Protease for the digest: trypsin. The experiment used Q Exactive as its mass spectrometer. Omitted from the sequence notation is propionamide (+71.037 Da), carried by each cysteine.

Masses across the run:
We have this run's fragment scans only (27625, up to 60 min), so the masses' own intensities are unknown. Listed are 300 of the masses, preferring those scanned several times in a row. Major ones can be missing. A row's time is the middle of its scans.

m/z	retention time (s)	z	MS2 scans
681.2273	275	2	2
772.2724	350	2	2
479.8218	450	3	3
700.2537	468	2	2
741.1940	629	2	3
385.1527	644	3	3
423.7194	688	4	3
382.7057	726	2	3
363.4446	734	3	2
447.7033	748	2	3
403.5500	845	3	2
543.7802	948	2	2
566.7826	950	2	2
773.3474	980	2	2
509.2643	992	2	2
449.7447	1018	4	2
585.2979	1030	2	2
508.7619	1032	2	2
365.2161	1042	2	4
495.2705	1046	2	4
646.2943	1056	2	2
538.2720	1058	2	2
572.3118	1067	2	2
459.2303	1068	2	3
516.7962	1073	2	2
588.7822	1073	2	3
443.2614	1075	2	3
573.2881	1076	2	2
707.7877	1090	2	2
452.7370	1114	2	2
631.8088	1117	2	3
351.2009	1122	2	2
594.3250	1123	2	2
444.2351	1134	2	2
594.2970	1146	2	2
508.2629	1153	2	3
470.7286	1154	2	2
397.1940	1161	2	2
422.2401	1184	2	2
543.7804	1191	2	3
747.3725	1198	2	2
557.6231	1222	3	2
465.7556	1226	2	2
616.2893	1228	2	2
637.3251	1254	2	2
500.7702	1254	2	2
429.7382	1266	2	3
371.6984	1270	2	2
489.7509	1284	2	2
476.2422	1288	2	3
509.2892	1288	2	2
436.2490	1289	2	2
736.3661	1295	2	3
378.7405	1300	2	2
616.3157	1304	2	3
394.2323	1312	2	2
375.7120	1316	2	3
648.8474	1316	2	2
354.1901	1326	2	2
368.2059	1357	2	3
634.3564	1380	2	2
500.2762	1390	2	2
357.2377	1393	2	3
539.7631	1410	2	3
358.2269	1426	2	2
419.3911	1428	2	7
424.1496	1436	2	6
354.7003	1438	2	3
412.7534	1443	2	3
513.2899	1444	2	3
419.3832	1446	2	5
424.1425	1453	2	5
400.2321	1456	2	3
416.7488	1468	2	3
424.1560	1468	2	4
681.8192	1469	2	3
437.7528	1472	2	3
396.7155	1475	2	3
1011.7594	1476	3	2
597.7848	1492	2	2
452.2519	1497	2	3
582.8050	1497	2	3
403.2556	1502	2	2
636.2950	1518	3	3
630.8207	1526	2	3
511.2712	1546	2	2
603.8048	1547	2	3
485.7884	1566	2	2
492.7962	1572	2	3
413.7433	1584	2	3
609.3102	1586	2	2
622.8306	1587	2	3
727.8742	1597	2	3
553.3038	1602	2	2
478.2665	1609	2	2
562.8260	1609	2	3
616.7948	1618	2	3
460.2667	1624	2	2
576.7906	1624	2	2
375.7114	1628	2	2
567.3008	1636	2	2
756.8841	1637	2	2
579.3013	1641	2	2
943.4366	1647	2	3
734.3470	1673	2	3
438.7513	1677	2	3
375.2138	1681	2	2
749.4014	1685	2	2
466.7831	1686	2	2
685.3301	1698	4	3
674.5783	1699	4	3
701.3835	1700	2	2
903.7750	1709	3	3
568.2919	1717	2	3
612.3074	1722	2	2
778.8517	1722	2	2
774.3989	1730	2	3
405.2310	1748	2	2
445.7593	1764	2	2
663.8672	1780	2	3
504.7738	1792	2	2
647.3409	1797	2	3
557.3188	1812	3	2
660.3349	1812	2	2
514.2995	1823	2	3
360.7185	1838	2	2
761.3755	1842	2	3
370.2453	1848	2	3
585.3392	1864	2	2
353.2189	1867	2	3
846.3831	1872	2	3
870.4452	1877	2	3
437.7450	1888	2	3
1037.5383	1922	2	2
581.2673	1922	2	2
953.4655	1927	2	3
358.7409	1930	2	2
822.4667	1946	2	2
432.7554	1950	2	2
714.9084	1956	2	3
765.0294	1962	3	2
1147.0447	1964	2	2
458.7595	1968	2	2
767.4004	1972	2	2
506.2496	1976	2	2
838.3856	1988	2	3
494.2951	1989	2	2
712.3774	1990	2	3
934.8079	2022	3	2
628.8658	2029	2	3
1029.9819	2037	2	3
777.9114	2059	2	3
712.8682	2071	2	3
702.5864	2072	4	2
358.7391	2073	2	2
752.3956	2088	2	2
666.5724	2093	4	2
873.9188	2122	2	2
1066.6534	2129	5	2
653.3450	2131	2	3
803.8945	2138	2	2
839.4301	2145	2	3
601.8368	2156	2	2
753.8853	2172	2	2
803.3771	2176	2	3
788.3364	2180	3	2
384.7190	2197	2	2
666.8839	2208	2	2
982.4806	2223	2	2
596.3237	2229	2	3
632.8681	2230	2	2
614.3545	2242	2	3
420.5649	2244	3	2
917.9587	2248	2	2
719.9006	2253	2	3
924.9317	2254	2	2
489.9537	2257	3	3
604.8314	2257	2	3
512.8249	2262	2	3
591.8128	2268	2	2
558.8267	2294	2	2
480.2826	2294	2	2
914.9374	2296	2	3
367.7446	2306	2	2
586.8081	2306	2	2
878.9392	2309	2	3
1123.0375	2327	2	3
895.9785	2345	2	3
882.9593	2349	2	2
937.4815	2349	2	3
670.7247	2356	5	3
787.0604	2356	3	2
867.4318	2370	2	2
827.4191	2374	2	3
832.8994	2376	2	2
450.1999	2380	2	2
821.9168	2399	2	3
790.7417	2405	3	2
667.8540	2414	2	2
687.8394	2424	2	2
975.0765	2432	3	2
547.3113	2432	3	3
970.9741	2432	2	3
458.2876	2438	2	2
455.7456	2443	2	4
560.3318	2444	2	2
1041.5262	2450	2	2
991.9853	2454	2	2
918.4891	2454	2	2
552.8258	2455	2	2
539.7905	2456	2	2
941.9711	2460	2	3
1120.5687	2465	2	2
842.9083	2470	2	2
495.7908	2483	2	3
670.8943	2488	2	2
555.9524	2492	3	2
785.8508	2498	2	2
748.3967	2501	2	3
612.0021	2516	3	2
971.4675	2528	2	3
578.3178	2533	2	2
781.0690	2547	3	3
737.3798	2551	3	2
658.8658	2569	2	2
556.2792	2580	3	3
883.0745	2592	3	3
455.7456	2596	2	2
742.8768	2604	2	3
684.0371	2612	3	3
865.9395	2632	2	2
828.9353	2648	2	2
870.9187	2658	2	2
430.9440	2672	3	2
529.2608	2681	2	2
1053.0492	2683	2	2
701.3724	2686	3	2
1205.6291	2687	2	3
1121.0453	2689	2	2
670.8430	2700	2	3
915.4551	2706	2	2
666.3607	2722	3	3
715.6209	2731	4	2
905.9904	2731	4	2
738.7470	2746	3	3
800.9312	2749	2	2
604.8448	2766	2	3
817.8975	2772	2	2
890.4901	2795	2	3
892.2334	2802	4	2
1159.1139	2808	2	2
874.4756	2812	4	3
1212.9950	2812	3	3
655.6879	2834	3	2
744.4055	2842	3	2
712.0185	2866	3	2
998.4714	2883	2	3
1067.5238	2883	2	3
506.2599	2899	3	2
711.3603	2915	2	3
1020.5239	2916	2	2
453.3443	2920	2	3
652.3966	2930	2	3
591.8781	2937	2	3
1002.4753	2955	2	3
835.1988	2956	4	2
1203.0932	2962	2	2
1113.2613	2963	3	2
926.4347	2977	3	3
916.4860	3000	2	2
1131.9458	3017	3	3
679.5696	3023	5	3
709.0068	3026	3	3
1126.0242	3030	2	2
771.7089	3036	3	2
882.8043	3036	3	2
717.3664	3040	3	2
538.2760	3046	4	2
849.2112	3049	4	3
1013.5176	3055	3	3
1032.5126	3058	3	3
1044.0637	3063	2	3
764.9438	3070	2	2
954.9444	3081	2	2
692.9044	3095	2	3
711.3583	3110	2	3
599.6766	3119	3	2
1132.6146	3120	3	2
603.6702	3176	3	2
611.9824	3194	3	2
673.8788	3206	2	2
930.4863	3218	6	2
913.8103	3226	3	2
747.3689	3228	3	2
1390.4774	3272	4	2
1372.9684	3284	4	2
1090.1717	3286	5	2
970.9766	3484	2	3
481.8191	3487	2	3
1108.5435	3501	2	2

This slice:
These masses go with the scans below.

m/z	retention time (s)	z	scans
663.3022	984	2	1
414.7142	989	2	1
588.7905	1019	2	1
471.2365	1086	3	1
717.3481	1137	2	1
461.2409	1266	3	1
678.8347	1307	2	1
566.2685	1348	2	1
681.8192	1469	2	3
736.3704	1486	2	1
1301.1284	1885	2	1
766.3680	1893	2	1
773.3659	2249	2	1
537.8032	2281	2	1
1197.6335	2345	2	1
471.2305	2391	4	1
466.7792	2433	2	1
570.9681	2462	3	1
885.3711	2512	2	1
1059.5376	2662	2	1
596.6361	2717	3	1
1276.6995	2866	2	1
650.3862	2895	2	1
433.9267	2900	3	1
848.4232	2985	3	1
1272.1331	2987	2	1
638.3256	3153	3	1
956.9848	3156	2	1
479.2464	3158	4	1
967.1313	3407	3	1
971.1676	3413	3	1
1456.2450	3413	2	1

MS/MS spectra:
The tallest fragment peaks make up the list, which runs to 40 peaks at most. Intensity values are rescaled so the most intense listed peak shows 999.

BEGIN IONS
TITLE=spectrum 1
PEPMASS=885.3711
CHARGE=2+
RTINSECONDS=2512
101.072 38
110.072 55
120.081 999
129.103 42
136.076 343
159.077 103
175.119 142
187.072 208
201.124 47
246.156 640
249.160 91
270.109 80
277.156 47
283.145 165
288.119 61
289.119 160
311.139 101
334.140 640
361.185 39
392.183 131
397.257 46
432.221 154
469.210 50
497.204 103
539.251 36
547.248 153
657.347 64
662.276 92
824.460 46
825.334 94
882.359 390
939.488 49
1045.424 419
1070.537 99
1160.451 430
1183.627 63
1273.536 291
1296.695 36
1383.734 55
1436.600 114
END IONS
Possible sequences:
1. DAFYLDYGYDDADAR (confidence 0.99)
Peak labels: 120.08 is immonium F, 246.16 is y2, 334.14 is b3, 1160.45 is y10, 1045.42 is y9, 882.36 is y8, 136.08 is immonium Y, 1273.54 is y11, 187.07 is b2, 283.15 is internal FY-CO, 432.22 is y4, 547.25 is y5, 175.12 is y1, 392.18 is internal YLD, 1436.60 is y12, 159.08 is a2, 497.20 is b4, 311.14 is internal FY, 825.33 is y7, 662.28 is y6, 249.16 is internal YL-CO, 469.21 is a4, 277.16 is internal YL, 361.19 is y3, 539.25 is internal FYLD
Looks chimeric with: ASEVSLLMDGEQLHLK (2+), giving 288.12 is b3, 397.26 is y3, 824.46 is y7, 939.49 is y8, 1070.54 is y9, 1296.70 is y11, 1383.73 is y12

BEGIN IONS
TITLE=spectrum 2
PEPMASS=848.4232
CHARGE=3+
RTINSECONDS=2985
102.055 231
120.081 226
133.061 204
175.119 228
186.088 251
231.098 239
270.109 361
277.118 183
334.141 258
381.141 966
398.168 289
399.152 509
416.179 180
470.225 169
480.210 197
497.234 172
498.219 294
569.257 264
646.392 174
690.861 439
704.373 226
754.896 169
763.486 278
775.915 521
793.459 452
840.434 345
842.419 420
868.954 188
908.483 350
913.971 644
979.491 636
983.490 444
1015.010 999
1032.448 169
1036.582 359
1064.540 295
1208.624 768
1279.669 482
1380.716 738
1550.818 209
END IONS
Possible sequences:
1. QGTEVAMFEGITAGDKDFSTLVAR (confidence 0.99)
Peak labels: 1015.01 is y19++, 1208.62 is y11, 1380.72 is y13, 913.97 is y17++, 979.49 is y18++, 775.92 is y15++, 399.15 is b4-NH3, 1279.67 is y12, 793.46 is y7, 690.86 is y13++, 842.42 is prec-H2O+++, 270.11 is b3-NH3, 1036.58 is y9, 908.48 is y8, 840.43 is y16++, 1064.54 is y20++, 498.22 is b5-NH3, 398.17 is b4-H2O, 569.26 is b6-NH3, 334.14 is internal FEG, 186.09 is b2, 231.10 is internal TE, 102.06 is immonium E, 175.12 is y1, 120.08 is immonium F, 1550.82 is y15, 277.12 is internal FE, 416.18 is b4, 646.39 is y6, 497.23 is b5-H2O, 1032.45 is b10-H2O

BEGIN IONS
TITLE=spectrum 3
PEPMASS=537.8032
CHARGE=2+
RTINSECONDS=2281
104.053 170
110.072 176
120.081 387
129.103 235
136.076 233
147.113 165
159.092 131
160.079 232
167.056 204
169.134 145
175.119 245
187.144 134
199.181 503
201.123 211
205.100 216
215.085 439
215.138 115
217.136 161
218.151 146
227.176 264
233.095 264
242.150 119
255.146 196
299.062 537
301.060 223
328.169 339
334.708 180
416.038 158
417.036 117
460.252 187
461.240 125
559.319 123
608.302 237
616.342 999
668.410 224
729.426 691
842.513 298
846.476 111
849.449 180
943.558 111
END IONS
Possible sequences:
1. MTILGVSTPR (confidence 0.99)
Peak labels: 616.34 is y6, 729.43 is y7, 199.18 is internal IL-CO, 215.09 is b2-H2O, 328.17 is b3-H2O, 842.51 is y8, 233.10 is b2, 227.18 is internal IL, 175.12 is y1, 205.10 is a2, 255.15 is y2-NH3, 460.25 is y4, 104.05 is immonium M, 187.14 is internal TI-CO, 559.32 is y5, 215.14 is internal TI, 943.56 is y9

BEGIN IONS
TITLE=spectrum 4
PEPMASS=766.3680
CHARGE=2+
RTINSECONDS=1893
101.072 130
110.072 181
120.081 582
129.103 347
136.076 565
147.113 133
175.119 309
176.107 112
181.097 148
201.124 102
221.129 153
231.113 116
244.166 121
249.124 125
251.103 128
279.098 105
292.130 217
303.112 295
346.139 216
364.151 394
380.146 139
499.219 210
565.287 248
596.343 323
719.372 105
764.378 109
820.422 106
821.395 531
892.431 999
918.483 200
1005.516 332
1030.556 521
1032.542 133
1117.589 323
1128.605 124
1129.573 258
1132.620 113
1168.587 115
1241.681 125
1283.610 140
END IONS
Possible sequences:
1. FTDYIAGCVQSTR (confidence 0.99)
Peak labels: 892.43 is y8, 120.08 is immonium F, 136.08 is immonium Y, 821.40 is y7, 364.15 is b3, 1005.52 is y9, 175.12 is y1, 303.11 is internal AGC, 346.14 is b3-H2O, 221.13 is a2, 1283.61 is y11, 380.15 is internal TDY, 101.07 is immonium Q, 251.10 is internal DY-CO, 249.12 is b2, 231.11 is b2-H2O, 1168.59 is y10, 764.38 is y6, 279.10 is internal DY

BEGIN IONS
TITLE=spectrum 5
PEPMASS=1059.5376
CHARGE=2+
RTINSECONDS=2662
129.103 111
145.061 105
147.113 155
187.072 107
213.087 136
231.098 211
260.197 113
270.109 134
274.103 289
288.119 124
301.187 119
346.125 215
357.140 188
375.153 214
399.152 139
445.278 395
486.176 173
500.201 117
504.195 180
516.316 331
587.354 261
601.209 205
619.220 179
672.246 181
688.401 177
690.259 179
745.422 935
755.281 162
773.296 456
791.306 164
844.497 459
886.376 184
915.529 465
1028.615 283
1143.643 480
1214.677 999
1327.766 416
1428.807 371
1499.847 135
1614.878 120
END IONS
Possible sequences:
1. SGETEDATIADLAVGTAAGQIK (confidence 0.99)
Peak labels: 1214.68 is y13, 745.42 is y8, 1143.64 is y12, 915.53 is y10, 844.50 is y9, 773.30 is b8-H2O, 1327.77 is y14, 445.28 is y4, 1428.81 is y15, 516.32 is y5, 274.10 is b3, 1028.62 is y11, 587.35 is y6, 346.13 is internal TED, 375.15 is b4, 231.10 is internal ET, 601.21 is b6-H2O, 357.14 is b4-H2O, 886.38 is b9-H2O, 672.25 is b7-H2O, 504.20 is b5, 690.26 is b7, 619.22 is b6, 688.40 is y7, 791.31 is b8, 147.11 is y1, 213.09 is internal ET-H2O, 1499.85 is y16, 270.11 is internal GET-H2O, 288.12 is internal GET, 1614.88 is y17, 260.20 is y2, 129.10 is y1-H2O, 187.07 is internal GE, 145.06 is b2

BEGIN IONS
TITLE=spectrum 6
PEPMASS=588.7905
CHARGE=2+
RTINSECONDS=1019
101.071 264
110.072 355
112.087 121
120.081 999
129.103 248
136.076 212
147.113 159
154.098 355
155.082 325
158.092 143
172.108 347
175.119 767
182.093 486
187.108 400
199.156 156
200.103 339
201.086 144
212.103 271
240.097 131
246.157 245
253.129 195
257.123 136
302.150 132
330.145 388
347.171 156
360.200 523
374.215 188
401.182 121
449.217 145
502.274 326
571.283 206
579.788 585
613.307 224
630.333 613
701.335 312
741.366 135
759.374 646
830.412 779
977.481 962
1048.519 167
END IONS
Possible sequences:
1. QAFAEQQQAR (confidence 0.99)
Peak labels: 120.08 is immonium F, 977.48 is y8, 830.41 is y7, 175.12 is y1, 759.37 is y6, 630.33 is y5, 579.79 is prec-H2O++, 182.09 is b2-H2O, 330.15 is b3-NH3, 172.11 is a2, 200.10 is b2, 502.27 is y4, 101.07 is a1, 246.16 is y2, 613.31 is y5-NH3, 374.22 is y3, 1048.52 is y9, 347.17 is b3, 201.09 is internal AE, 158.09 is y1-NH3, 257.12 is internal QQ, 741.37 is y6-H2O, 112.09 is immonium R-NH3, 401.18 is b4-NH3

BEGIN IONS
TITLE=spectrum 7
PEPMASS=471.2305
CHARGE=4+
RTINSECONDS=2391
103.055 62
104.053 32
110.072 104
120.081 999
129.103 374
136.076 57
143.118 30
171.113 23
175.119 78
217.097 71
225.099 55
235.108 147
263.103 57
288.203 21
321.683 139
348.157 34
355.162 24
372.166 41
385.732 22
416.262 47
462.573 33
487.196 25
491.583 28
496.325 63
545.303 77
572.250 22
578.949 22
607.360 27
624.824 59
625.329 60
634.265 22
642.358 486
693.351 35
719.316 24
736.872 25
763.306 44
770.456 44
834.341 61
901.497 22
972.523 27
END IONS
Possible sequences:
1. FDFSHFEAMKPEQIR (confidence 0.99)
Peak labels: 120.08 is immonium F, 642.36 is y5, 235.11 is a2, 321.68 is y5++, 110.07 is immonium H, 175.12 is y1, 545.30 is y4, 625.33 is y5-NH3, 624.82 is y10++, 263.10 is b2, 225.10 is internal SH, 416.26 is y3, 770.46 is y6, 372.17 is internal FSH, 693.35 is y11++, 348.16 is internal FEA, 462.57 is y11+++, 104.05 is immonium M, 491.58 is y12+++, 972.52 is y8, 487.20 is internal DFSH, 736.87 is y12++, 355.16 is internal PEQ, 578.95 is y14+++, 385.73 is y6++, 634.27 is b5, 901.50 is y7, 288.20 is y2

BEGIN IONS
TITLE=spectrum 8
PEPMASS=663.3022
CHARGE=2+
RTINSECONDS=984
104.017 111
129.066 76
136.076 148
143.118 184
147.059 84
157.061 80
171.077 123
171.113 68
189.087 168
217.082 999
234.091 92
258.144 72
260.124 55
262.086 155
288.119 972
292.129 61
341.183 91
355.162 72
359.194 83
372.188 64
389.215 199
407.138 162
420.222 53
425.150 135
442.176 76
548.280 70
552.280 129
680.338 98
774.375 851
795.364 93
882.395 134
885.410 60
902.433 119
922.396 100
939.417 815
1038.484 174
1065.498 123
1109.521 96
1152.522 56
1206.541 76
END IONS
Possible sequences:
1. TDAVGSDQYNQK (confidence 0.99)
Peak labels: 217.08 is b2, 288.12 is b3, 939.42 is y8, 389.22 is y3, 143.12 is internal AV-CO, 1038.48 is y9, 189.09 is a2, 136.08 is immonium Y, 882.40 is y7, 552.28 is y4, 922.40 is y8-NH3, 680.34 is y5, 1109.52 is y10, 795.36 is y6, 1206.54 is y11-H2O, 258.14 is y2-NH3, 171.11 is internal AV, 372.19 is y3-NH3, 292.13 is internal QY, 260.12 is a3

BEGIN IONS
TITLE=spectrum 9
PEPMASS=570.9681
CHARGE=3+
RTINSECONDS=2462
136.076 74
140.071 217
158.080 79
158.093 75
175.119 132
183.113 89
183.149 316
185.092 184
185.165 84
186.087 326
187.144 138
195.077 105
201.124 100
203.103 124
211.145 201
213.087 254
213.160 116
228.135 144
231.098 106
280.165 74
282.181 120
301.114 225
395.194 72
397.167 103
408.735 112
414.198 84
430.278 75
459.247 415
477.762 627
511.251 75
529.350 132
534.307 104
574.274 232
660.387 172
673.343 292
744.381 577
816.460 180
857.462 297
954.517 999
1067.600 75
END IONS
Possible sequences:
1. ETLNADLPLAVDHFR (confidence 0.99)
Peak labels: 954.52 is y8, 477.76 is y8++, 744.38 is y6, 459.25 is y3, 186.09 is internal NA, 183.15 is internal LP-CO, 857.46 is y7, 673.34 is y5, 213.09 is b2-H2O, 574.27 is y4, 301.11 is internal NAD, 211.15 is internal LP, 228.14 is internal LN, 175.12 is y1, 203.10 is a2, 282.18 is internal PLA, 231.10 is b2, 534.31 is y9++, 414.20 is internal LNAD, 158.09 is y1-NH3, 511.25 is b5-H2O, 1067.60 is y9

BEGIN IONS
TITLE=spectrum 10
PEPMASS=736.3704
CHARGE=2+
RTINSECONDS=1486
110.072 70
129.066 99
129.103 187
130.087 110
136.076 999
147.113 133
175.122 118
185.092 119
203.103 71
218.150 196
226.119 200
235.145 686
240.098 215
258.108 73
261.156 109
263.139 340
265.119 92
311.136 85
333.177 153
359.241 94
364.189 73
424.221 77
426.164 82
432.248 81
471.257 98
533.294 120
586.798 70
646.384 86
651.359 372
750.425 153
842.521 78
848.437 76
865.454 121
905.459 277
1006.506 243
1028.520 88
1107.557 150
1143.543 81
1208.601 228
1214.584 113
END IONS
Possible sequences:
1. VYTTTGSDLTVDAK isolated at M+1 (confidence 0.99)
Peak labels: 136.08 is immonium Y, 235.15 is a2, 263.14 is b2, 905.46 is y9, 1006.51 is y10, 1208.60 is y12, 218.15 is y2, 129.10 is y1-H2O, 333.18 is y3, 1107.56 is y11, 147.11 is y1, 533.29 is y5, 185.09 is internal TT-H2O, 130.09 is y1-NH3, 265.12 is internal YT, 646.38 is y6, 432.25 is y4, 848.44 is y8, 364.19 is b3, 203.10 is internal TT

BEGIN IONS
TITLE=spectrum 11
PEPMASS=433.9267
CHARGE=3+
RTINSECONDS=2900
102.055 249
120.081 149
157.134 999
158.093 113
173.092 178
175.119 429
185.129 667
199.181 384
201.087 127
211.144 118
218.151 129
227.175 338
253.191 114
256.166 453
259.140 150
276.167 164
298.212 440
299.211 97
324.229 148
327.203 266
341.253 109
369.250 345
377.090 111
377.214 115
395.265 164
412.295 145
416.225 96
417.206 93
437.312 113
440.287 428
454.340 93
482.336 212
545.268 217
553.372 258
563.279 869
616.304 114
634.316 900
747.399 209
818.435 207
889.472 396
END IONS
Possible sequences:
1. ALLLAALAEGTTR (confidence 0.99)
Peak labels: 157.13 is a2, 634.32 is y6, 563.28 is y5, 185.13 is b2, 256.17 is internal LAA, 298.21 is b3, 175.12 is y1, 889.47 is y9, 199.18 is internal LL-CO, 369.25 is internal LLAA, 227.18 is internal LL, 327.20 is internal AALA, 553.37 is b6, 102.06 is immonium E, 545.27 is y5-H2O, 482.34 is b5, 747.40 is y7, 818.44 is y8, 173.09 is internal AE-CO, 276.17 is y2, 259.14 is y2-NH3, 201.09 is internal AE, 377.21 is y3, 616.30 is y6-H2O, 158.09 is y1-NH3, 416.23 is y4-H2O, 454.34 is a5, 417.21 is y4-NH3

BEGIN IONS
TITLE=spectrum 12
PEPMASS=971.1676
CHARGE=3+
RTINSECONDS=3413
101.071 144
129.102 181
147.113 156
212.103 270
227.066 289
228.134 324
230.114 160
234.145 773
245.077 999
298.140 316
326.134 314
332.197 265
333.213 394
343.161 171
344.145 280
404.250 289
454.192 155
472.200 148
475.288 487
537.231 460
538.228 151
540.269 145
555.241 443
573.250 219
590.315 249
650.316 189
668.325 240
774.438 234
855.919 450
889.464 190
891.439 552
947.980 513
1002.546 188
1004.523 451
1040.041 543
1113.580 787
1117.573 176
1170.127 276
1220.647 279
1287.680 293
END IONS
Possible sequences:
1. EDVQTLFALLAGDNHGLDIDALDAAVSK (confidence 0.99)
Peak labels: 245.08 is b2, 1113.58 is y22++, 234.15 is y2, 891.44 is y18++, 1040.04 is y21++, 947.98 is y19++, 475.29 is y5, 1004.52 is y20++, 855.92 is y17++, 555.24 is b5-H2O, 333.21 is y3, 228.13 is internal VQ, 326.13 is b3-H2O, 1287.68 is y13, 227.07 is b2-H2O, 404.25 is y4, 344.15 is b3, 1220.65 is y24++, 1170.13 is y23++, 212.10 is internal QT-H2O, 332.20 is internal LFA, 590.32 is y6, 668.33 is b6-H2O, 774.44 is y8, 573.25 is b5, 889.46 is y9, 1002.55 is y10, 129.10 is y1-H2O, 1117.57 is y11, 343.16 is internal DVQ, 230.11 is internal QT, 147.11 is y1, 454.19 is b4-H2O, 472.20 is b4, 101.07 is immonium Q

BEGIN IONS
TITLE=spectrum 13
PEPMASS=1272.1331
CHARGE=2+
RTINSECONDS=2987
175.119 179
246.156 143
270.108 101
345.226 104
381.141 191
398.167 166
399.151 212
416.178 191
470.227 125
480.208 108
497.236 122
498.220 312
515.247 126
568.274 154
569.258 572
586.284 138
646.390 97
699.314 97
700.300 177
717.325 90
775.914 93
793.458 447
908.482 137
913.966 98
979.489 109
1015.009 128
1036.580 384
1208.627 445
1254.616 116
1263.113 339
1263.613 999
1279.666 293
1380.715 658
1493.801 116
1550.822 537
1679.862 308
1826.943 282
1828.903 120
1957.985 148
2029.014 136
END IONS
The same neutral mass as scan 2, at another charge and at about the same time. The peaks in common include scan 2's y11, y12, y13, y15, y15++, y17++, y18++ and y19++.
Possible sequences:
1. QGTEVAMFEGITAGDKDFSTLVAR (confidence 0.99)
Peak labels: 1263.61 is prec-NH3++, 1380.72 is y13, 569.26 is b6-NH3, 1550.82 is y15, 793.46 is y7, 1208.63 is y11, 1036.58 is y9, 1263.11 is prec-H2O++, 498.22 is b5-NH3, 1679.86 is y16, 1279.67 is y12, 1826.94 is y17, 399.15 is b4-NH3, 416.18 is b4, 175.12 is y1, 700.30 is b7-NH3, 398.17 is b4-H2O, 568.27 is b6-H2O, 1957.99 is y18, 246.16 is y2, 586.28 is b6, 908.48 is y8, 2029.01 is y19, 1015.01 is y19++, 515.25 is b5, 497.24 is b5-H2O, 1493.80 is y14, 979.49 is y18++, 345.23 is y3, 270.11 is b3-NH3, 913.97 is y17++, 646.39 is y6, 699.31 is b7-H2O, 775.91 is y15++, 717.33 is b7

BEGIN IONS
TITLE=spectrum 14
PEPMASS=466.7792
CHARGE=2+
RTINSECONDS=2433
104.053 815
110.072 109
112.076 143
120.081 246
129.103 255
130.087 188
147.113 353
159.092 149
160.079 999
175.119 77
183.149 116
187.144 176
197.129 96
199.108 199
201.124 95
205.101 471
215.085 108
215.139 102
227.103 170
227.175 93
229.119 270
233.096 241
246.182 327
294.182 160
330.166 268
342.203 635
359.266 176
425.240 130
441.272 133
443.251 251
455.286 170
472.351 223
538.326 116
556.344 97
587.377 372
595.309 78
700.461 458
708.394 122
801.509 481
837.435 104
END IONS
Possible sequences:
1. MTIDLLVK (confidence 0.99)
Peak labels: 104.05 is immonium M, 342.20 is internal IDL, 801.51 is y7, 205.10 is a2, 700.46 is y6, 587.38 is y5, 147.11 is y1, 246.18 is y2, 229.12 is internal ID, 330.17 is internal TID, 129.10 is y1-H2O, 443.25 is internal TIDL, 233.10 is b2, 472.35 is y4, 130.09 is y1-NH3, 187.14 is internal TI-CO, 359.27 is y3, 455.29 is internal IDLL, 441.27 is internal DLLV, 215.09 is b2-H2O, 215.14 is internal TI, 197.13 is internal TI-H2O, 201.12 is internal ID-CO, 227.18 is internal LL

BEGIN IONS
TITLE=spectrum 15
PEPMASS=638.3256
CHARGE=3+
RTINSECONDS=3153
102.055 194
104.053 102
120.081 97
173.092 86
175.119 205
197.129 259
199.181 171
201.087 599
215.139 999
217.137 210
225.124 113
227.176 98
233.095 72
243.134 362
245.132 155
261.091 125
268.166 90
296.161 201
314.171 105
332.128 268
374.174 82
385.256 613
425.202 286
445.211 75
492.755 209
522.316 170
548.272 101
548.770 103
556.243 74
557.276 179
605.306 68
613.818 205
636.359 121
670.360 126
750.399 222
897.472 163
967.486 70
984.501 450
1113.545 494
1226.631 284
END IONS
Possible sequences:
1. ELAEMLLESFNNHPLR (confidence 0.99)
Peak labels: 215.14 is a2, 385.26 is y3, 201.09 is internal AE, 1113.55 is y9, 984.50 is y8, 243.13 is b2, 425.20 is b4-H2O, 1226.63 is y10, 332.13 is internal AEM, 750.40 is y6, 217.14 is internal ML-CO, 492.76 is y8++, 613.82 is y10++, 175.12 is y1, 296.16 is b3-H2O, 102.06 is a1, 557.28 is y9++, 199.18 is internal LL-CO, 522.32 is y4, 897.47 is y7, 245.13 is internal ML, 670.36 is y11++, 261.09 is internal EM, 636.36 is y5, 225.12 is b2-H2O, 314.17 is b3, 548.77 is y9-H2O++ isotope, 104.05 is immonium M, 548.27 is y9-H2O++, 227.18 is internal LL, 120.08 is immonium F, 173.09 is internal AE-CO, 374.17 is internal EML, 445.21 is internal LAEM, 556.24 is b5-H2O, 233.10 is internal EM-CO, 605.31 is y10-NH3++

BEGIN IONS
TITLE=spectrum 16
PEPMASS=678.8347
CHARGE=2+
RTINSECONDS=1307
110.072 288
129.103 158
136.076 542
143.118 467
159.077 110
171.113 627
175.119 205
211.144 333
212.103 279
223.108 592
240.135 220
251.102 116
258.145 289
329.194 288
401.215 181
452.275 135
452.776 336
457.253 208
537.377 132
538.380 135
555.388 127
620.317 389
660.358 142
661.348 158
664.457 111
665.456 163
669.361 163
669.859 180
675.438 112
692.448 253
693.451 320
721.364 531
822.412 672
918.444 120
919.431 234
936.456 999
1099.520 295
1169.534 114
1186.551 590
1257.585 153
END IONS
Possible sequences:
1. VASYNTTYQGPR (confidence 0.99)
Peak labels: 936.46 is y8, 822.41 is y7, 171.11 is b2, 223.11 is internal SY-CO, 1186.55 is y10, 136.08 is immonium Y, 721.36 is y6, 143.12 is a2, 620.32 is y5, 1099.52 is y9, 258.15 is b3, 329.19 is y3, 919.43 is y8-NH3, 240.14 is b3-H2O, 457.25 is y4, 175.12 is y1, 1257.59 is y11, 918.44 is y8-H2O, 251.10 is internal SY, 1169.53 is y10-NH3, 159.08 is internal AS

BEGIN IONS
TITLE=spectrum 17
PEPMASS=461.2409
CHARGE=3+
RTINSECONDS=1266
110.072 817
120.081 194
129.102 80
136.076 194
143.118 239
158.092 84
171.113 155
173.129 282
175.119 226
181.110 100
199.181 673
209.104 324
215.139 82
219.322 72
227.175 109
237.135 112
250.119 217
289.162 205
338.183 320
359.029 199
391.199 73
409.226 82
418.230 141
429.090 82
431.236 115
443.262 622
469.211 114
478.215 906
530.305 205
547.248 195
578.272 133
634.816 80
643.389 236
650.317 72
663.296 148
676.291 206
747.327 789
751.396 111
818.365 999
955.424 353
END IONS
Possible sequences:
1. LLTVHAAEEENR (confidence 0.99)
Peak labels: 818.37 is y7, 478.22 is y8++, 110.07 is immonium H, 747.33 is y6, 199.18 is a2, 955.42 is y8, 209.10 is internal HA, 338.18 is internal TVH, 175.12 is y1, 676.29 is y5, 289.16 is y2, 547.25 is y4, 578.27 is y10++, 469.21 is y8-H2O++, 237.14 is internal VH, 227.18 is b2, 181.11 is internal HA-CO, 158.09 is y1-NH3, 215.14 is internal LT, 634.82 is y11++

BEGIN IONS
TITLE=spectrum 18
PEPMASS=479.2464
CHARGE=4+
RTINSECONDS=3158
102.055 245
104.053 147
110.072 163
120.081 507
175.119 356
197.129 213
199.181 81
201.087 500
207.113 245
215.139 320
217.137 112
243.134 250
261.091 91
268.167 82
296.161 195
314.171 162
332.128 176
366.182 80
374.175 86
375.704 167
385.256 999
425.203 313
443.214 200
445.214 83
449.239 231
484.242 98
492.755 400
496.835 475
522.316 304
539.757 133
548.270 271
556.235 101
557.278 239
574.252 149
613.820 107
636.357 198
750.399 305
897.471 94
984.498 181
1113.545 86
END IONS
Possible sequences:
1. ELAEMLLESFNNHPLR isolated at M+1 (confidence 0.99)
Peak labels: 385.26 is y3, 120.08 is immonium F, 201.09 is internal AE, 492.76 is y8++, 175.12 is y1, 215.14 is a2, 425.20 is b4-H2O, 750.40 is y6, 522.32 is y4, 548.27 is y9-H2O++, 243.13 is b2, 102.06 is a1, 557.28 is y9++, 449.24 is y7++, 443.21 is b4, 636.36 is y5, 296.16 is b3-H2O, 984.50 is y8, 332.13 is internal AEM, 375.70 is y6++, 110.07 is immonium H, 314.17 is b3, 574.25 is b5, 104.05 is immonium M, 613.82 is y10++, 484.24 is y8-NH3++, 897.47 is y7, 261.09 is internal EM, 1113.55 is y9, 374.18 is internal EML, 445.21 is internal LAEM

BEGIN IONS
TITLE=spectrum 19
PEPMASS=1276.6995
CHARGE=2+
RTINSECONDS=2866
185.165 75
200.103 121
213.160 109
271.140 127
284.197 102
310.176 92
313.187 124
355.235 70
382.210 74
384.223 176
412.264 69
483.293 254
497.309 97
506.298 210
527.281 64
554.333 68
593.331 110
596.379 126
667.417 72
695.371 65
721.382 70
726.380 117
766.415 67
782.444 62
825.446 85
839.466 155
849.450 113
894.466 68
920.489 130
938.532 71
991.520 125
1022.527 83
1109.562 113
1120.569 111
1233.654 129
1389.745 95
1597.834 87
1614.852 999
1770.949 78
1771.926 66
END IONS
Possible sequences:
1. VIAQALADGVPQGVIEAAQQSPVYK (confidence 0.90)
Peak labels: 1614.85 is y15, 483.29 is b5, 506.30 is y4, 384.22 is internal IAQA, 839.47 is b9, 920.49 is y8, 1233.65 is y11, 271.14 is internal AQA, 596.38 is b6, 991.52 is y9, 313.19 is internal IAQ, 200.10 is internal AQ, 849.45 is y7, 1120.57 is y10, 593.33 is y5, 213.16 is b2, 284.20 is b3, 1389.75 is y13, 310.18 is y2, 1597.83 is y15-NH3, 1770.95 is y17, 185.17 is a2, 382.21 is internal GVPQ, 667.42 is b7, 938.53 is b10, 721.38 is y6, 695.37 is y13++, 782.44 is b8

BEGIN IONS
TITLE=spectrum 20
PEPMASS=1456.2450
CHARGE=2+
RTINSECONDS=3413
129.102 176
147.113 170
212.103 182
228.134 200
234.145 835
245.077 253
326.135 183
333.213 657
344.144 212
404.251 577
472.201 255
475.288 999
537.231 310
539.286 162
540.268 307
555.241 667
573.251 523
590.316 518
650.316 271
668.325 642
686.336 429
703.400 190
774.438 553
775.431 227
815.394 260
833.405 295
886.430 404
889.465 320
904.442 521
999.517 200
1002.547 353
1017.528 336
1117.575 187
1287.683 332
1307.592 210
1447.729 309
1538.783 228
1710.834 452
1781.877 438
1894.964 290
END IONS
Same neutral mass as scan 12, at another charge and at about the same time. The peaks in common include scan 12's y4, y5, y6, y8, y9, y10, y11 and y13.
Possible sequences:
1. EDVQTLFALLAGDNHGLDIDALDAAVSK (confidence 0.99)
Peak labels: 475.29 is y5, 234.15 is y2, 555.24 is b5-H2O, 333.21 is y3, 668.33 is b6-H2O, 404.25 is y4, 774.44 is y8, 573.25 is b5, 904.44 is b8, 590.32 is y6, 1710.83 is y17, 1781.88 is y18, 686.34 is b6, 886.43 is b8-H2O, 1002.55 is y10, 1017.53 is b9, 1287.68 is y13, 889.47 is y9, 1447.73 is prec-NH3++, 833.41 is b7, 1894.96 is y19, 815.39 is b7-H2O, 472.20 is b4, 245.08 is b2, 1538.78 is y15, 344.14 is b3, 228.13 is internal VQ, 999.52 is b9-H2O, 703.40 is y7, 1117.58 is y11, 326.14 is b3-H2O, 129.10 is y1-H2O, 147.11 is y1

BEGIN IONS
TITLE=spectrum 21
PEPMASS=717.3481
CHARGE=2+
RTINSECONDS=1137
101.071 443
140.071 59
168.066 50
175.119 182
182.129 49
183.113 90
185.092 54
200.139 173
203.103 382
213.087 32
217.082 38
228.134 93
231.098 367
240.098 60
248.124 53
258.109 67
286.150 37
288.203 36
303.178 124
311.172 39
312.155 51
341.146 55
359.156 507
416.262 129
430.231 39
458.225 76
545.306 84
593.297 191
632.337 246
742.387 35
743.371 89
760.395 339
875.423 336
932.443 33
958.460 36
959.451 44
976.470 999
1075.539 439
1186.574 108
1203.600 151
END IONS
Possible sequences:
1. TEQVTDQSEIQR (confidence 0.99)
Peak labels: 976.47 is y8, 359.16 is b3, 101.07 is immonium Q, 1075.54 is y9, 203.10 is a2, 231.10 is b2, 760.40 is y6, 875.42 is y7, 632.34 is y5, 593.30 is y10-H2O++, 175.12 is y1, 200.14 is internal QV-CO, 1203.60 is y10, 416.26 is y3, 303.18 is y2, 1186.57 is y10-NH3, 228.13 is internal QV, 743.37 is y6-NH3, 545.31 is y4, 458.23 is b4, 258.11 is internal EQ, 240.10 is internal EQ-H2O, 341.15 is b3-H2O, 959.45 is y8-NH3, 430.23 is a4, 217.08 is internal TD, 286.15 is y2-NH3, 958.46 is y8-H2O, 742.39 is y6-H2O, 213.09 is b2-H2O

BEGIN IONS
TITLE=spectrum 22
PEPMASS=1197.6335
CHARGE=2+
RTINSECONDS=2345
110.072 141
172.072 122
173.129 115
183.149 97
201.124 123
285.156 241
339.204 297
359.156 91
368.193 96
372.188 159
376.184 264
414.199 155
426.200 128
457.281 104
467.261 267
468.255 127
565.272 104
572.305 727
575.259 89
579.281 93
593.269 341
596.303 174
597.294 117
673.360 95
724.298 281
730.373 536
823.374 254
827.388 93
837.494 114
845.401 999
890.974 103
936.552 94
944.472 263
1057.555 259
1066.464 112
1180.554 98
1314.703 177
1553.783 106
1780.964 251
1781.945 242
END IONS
Possible sequences: no reliable match

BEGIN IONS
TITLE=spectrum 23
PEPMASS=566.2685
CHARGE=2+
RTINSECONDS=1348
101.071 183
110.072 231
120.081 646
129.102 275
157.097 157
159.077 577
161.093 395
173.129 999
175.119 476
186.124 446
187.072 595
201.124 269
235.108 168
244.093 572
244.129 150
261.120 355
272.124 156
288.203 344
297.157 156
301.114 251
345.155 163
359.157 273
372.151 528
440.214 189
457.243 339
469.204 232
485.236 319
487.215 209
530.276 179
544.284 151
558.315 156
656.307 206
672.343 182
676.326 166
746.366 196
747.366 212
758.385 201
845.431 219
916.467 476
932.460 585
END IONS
Possible sequences:
1. AGDQIQSGVDAA (confidence 0.80)
Peak labels: 244.09 is b3, 372.15 is b4, 161.09 is y2, 457.24 is a5, 485.24 is b5, 101.07 is a2

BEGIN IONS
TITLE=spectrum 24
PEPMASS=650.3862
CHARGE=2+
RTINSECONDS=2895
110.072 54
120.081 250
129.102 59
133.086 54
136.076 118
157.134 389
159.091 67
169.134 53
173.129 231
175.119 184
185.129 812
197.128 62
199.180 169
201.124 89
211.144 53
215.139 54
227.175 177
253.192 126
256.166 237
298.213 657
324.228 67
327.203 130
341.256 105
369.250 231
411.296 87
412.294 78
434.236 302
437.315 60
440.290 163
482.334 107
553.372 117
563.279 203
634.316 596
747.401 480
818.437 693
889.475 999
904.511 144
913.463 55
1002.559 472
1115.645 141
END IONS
Same neutral mass as scan 11, at another charge and at about the same time. Recurring here: that scan's b5, b6, y1, y5, y6, y7, y8 and y9.
Possible sequences:
1. ALLLAALAEGTTR (confidence 0.99)
Peak labels: 889.48 is y9, 185.13 is b2, 818.44 is y8, 298.21 is b3, 634.32 is y6, 747.40 is y7, 1002.56 is y10, 157.13 is a2, 434.24 is y4, 256.17 is internal LAA, 369.25 is internal LLAA, 563.28 is y5, 175.12 is y1, 227.18 is internal LL, 199.18 is internal LL-CO, 1115.65 is y11, 327.20 is internal AALA, 553.37 is b6, 482.33 is b5, 411.30 is b4

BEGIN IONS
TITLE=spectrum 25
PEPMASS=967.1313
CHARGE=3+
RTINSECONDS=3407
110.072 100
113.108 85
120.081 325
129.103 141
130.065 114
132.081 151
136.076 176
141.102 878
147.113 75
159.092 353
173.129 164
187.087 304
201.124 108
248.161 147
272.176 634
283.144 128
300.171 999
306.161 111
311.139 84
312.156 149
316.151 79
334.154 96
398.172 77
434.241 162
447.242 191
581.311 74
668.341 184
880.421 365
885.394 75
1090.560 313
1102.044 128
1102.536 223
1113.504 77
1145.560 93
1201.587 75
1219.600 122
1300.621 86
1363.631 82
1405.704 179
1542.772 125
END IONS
Possible sequences:
1. LWFYSPVDYWHSVEPLPDSFWTK (confidence 0.98)
Peak labels: 300.17 is b2, 272.18 is a2, 880.42 is y7, 159.09 is immonium W, 120.08 is immonium F, 1090.56 is y9, 1102.54 is y18++ isotope, 447.24 is b3, 668.34 is y5, 1405.70 is y12, 136.08 is immonium Y, 434.24 is y3, 312.16 is internal PVD, 248.16 is y2, 129.10 is y1-H2O, 1102.04 is y18++, 283.14 is internal FY-CO, 1542.77 is y13, 1219.60 is y10, 306.16 is internal WF-CO, 110.07 is immonium H, 334.15 is internal WF, 1145.56 is y19++, 1300.62 is y21++, 311.14 is internal FY, 316.15 is internal SVE, 398.17 is internal FYS, 147.11 is y1, 1201.59 is y10-H2O, 581.31 is y4

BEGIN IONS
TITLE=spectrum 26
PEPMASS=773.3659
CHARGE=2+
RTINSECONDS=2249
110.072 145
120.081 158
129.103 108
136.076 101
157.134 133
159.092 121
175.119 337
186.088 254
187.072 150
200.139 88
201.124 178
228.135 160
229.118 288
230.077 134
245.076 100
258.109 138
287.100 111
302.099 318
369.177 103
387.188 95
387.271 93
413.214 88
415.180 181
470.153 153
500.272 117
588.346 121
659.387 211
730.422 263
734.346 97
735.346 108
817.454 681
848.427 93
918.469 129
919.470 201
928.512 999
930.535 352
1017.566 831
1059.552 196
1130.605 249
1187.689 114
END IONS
Possible sequences:
1. DNGEAMPESLDIVR (confidence 0.99)
Peak labels: 928.51 is y8, 175.12 is y1, 1059.55 is y9, 470.15 is b5-NH3, 258.11 is internal GEA, 230.08 is b2, 287.10 is b3, 387.27 is y3

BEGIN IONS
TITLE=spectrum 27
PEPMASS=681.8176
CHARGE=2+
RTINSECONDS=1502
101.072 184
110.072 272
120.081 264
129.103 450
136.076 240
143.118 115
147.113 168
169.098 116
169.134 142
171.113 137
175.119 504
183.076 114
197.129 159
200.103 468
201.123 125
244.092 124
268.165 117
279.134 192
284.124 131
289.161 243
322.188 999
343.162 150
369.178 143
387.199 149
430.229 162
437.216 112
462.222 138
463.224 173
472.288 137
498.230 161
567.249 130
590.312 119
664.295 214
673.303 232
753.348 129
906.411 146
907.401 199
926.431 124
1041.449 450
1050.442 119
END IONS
Possible sequences:
1. RPEDLAEDDFR (confidence 0.90)
Peak labels: 322.19 is y2, 175.12 is y1, 1041.45 is b9, 120.08 is immonium F, 673.30 is prec-NH3++, 498.23 is b4, 926.43 is b8, 437.22 is y3

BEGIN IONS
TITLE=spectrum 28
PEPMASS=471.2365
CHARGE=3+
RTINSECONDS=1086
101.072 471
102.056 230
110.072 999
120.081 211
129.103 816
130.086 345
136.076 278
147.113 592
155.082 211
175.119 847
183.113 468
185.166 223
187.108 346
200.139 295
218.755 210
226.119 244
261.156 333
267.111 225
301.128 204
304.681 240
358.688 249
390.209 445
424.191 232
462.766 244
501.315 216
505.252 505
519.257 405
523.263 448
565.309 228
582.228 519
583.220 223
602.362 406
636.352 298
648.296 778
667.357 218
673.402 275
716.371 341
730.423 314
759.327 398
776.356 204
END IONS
Possible sequences:
1. AGAHSVIQEETNR (confidence 0.99)
Peak labels: 110.07 is immonium H, 175.12 is y1, 648.30 is y5, 505.25 is b6-H2O, 101.07 is a2, 523.26 is b6, 390.21 is y3, 519.26 is y4, 759.33 is y6-NH3, 187.11 is internal SV, 636.35 is b7, 424.19 is b5, 102.06 is immonium E, 776.36 is y6

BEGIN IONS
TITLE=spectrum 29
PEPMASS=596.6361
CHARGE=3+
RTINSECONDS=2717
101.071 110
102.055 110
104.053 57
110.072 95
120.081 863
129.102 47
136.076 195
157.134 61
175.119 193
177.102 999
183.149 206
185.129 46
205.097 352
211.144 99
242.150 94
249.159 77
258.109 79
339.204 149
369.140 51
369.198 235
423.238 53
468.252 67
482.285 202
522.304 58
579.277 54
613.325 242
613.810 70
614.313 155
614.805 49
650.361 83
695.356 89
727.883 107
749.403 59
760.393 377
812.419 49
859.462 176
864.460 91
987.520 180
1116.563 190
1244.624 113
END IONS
Possible sequences:
1. GFEPLQEQVFMLGHR (confidence 0.99)
Peak labels: 177.10 is a2, 120.08 is immonium F, 760.39 is y6, 205.10 is b2, 613.33 is y5, 369.20 is y3, 183.15 is internal PL-CO, 482.29 is y4, 175.12 is y1, 1116.56 is y9, 987.52 is y8, 859.46 is y7, 339.20 is internal PLQ, 1244.62 is y10, 102.06 is immonium E, 101.07 is immonium Q, 727.88 is y12++, 211.14 is internal PL, 110.07 is immonium H, 242.15 is internal LQ, 258.11 is internal QE, 613.81 is y10-H2O++, 104.05 is immonium M

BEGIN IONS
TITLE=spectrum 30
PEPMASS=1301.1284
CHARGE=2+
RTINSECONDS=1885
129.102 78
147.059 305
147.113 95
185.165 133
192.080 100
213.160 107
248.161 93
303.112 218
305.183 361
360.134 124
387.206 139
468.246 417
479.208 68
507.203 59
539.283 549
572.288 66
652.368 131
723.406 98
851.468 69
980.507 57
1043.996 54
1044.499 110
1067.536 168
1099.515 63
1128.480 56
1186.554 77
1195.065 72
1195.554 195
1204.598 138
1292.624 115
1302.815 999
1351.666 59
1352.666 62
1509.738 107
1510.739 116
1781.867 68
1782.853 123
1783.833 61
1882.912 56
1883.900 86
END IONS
Possible sequences:
1. VICQGFTGSQGTFHSEQAIAYGTK (confidence 0.99)
Peak labels: 539.28 is y5, 468.25 is y4, 305.18 is y3, 303.11 is internal CQ, 1067.54 is y10, 387.21 is b3, 1204.60 is y11, 185.17 is a2, 652.37 is y6, 360.13 is internal CQG, 1510.74 is y14 isotope, 1292.62 is prec-NH3++, 1044.50 is y20++ isotope, 213.16 is b2, 1509.74 is y14, 723.41 is y7, 147.11 is y1, 248.16 is y2, 1883.90 is y18 isotope, 129.10 is y1-H2O, 851.47 is y8, 572.29 is b5, 1099.52 is y21-NH3++, 1352.67 is y12 isotope, 1351.67 is y12, 507.20 is internal CQGF, 980.51 is y9, 1882.91 is y18, 1044.00 is y20++

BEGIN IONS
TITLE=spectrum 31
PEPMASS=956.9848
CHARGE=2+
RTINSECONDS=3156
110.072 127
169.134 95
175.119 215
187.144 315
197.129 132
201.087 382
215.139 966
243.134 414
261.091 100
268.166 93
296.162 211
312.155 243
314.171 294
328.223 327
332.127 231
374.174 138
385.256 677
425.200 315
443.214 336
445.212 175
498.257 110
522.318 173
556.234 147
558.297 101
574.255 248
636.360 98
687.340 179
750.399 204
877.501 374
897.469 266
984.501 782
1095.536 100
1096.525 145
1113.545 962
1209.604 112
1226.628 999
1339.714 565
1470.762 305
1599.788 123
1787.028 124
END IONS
The same neutral mass as scan 15, in a different charge state and at about the same time. The peaks in common include scan 15's y3, y4, y5, y6, y7, y8, y9 and y10.
Possible sequences:
1. ELAEMLLESFNNHPLR (confidence 0.99)
Peak labels: 1226.63 is y10, 215.14 is a2, 1113.55 is y9, 984.50 is y8, 385.26 is y3, 1339.71 is y11, 243.13 is b2, 201.09 is internal AE, 443.21 is b4, 425.20 is b4-H2O, 1470.76 is y12, 314.17 is b3, 897.47 is y7, 574.26 is b5, 332.13 is internal AEM, 175.12 is y1, 296.16 is b3-H2O, 750.40 is y6, 687.34 is b6, 445.21 is internal LAEM, 522.32 is y4, 1096.53 is y9-NH3, 374.17 is internal EML, 110.07 is immonium H, 1599.79 is y13, 1209.60 is y10-NH3, 261.09 is internal EM, 1095.54 is y9-H2O, 636.36 is y5

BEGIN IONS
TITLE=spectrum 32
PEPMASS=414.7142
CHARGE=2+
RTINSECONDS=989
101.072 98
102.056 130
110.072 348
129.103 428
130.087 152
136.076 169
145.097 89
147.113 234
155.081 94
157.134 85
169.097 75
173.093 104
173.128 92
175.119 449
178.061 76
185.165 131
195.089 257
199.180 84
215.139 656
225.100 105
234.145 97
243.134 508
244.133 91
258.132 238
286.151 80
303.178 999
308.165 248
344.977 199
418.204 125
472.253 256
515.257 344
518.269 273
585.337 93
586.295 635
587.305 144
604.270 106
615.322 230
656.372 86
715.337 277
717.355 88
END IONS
Possible sequences:
1. LEAPDQR (confidence 0.99)
Peak labels: 303.18 is y2, 215.14 is a2, 586.30 is y5, 243.13 is b2, 175.12 is y1, 515.26 is y4, 715.34 is y6, 258.13 is y4++, 102.06 is immonium E, 418.20 is y3, 101.07 is immonium Q, 286.15 is y2-NH3, 169.10 is internal AP

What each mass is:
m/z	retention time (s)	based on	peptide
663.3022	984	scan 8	TDAVGSDQYNQK
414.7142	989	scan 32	LEAPDQR
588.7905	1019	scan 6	QAFAEQQQAR
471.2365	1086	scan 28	AGAHSVIQEETNR
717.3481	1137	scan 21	TEQVTDQSEIQR
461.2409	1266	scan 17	LLTVHAAEEENR
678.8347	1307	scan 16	VASYNTTYQGPR
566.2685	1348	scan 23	AGDQIQSGVDAA (uncertain)
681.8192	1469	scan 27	RPEDLAEDDFR
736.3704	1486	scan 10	VYTTTGSDLTVDAK isolated at M+1
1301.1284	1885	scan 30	VICQGFTGSQGTFHSEQAIAYGTK
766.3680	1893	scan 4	FTDYIAGCVQSTR
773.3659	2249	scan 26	DNGEAMPESLDIVR
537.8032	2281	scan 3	MTILGVSTPR
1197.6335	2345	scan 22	unassigned
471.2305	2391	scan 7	FDFSHFEAMKPEQIR
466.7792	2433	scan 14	MTIDLLVK
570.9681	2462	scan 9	ETLNADLPLAVDHFR
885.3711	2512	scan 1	DAFYLDYGYDDADAR
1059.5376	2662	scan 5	SGETEDATIADLAVGTAAGQIK
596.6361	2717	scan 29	GFEPLQEQVFMLGHR
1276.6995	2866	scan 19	VIAQALADGVPQGVIEAAQQSPVYK
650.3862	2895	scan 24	ALLLAALAEGTTR
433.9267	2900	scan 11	ALLLAALAEGTTR
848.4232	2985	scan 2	QGTEVAMFEGITAGDKDFSTLVAR
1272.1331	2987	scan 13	QGTEVAMFEGITAGDKDFSTLVAR
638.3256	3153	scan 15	ELAEMLLESFNNHPLR
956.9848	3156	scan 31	ELAEMLLESFNNHPLR
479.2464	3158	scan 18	ELAEMLLESFNNHPLR isolated at M+1
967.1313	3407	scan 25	LWFYSPVDYWHSVEPLPDSFWTK
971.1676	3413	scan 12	EDVQTLFALLAGDNHGLDIDALDAAVSK
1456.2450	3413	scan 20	EDVQTLFALLAGDNHGLDIDALDAAVSK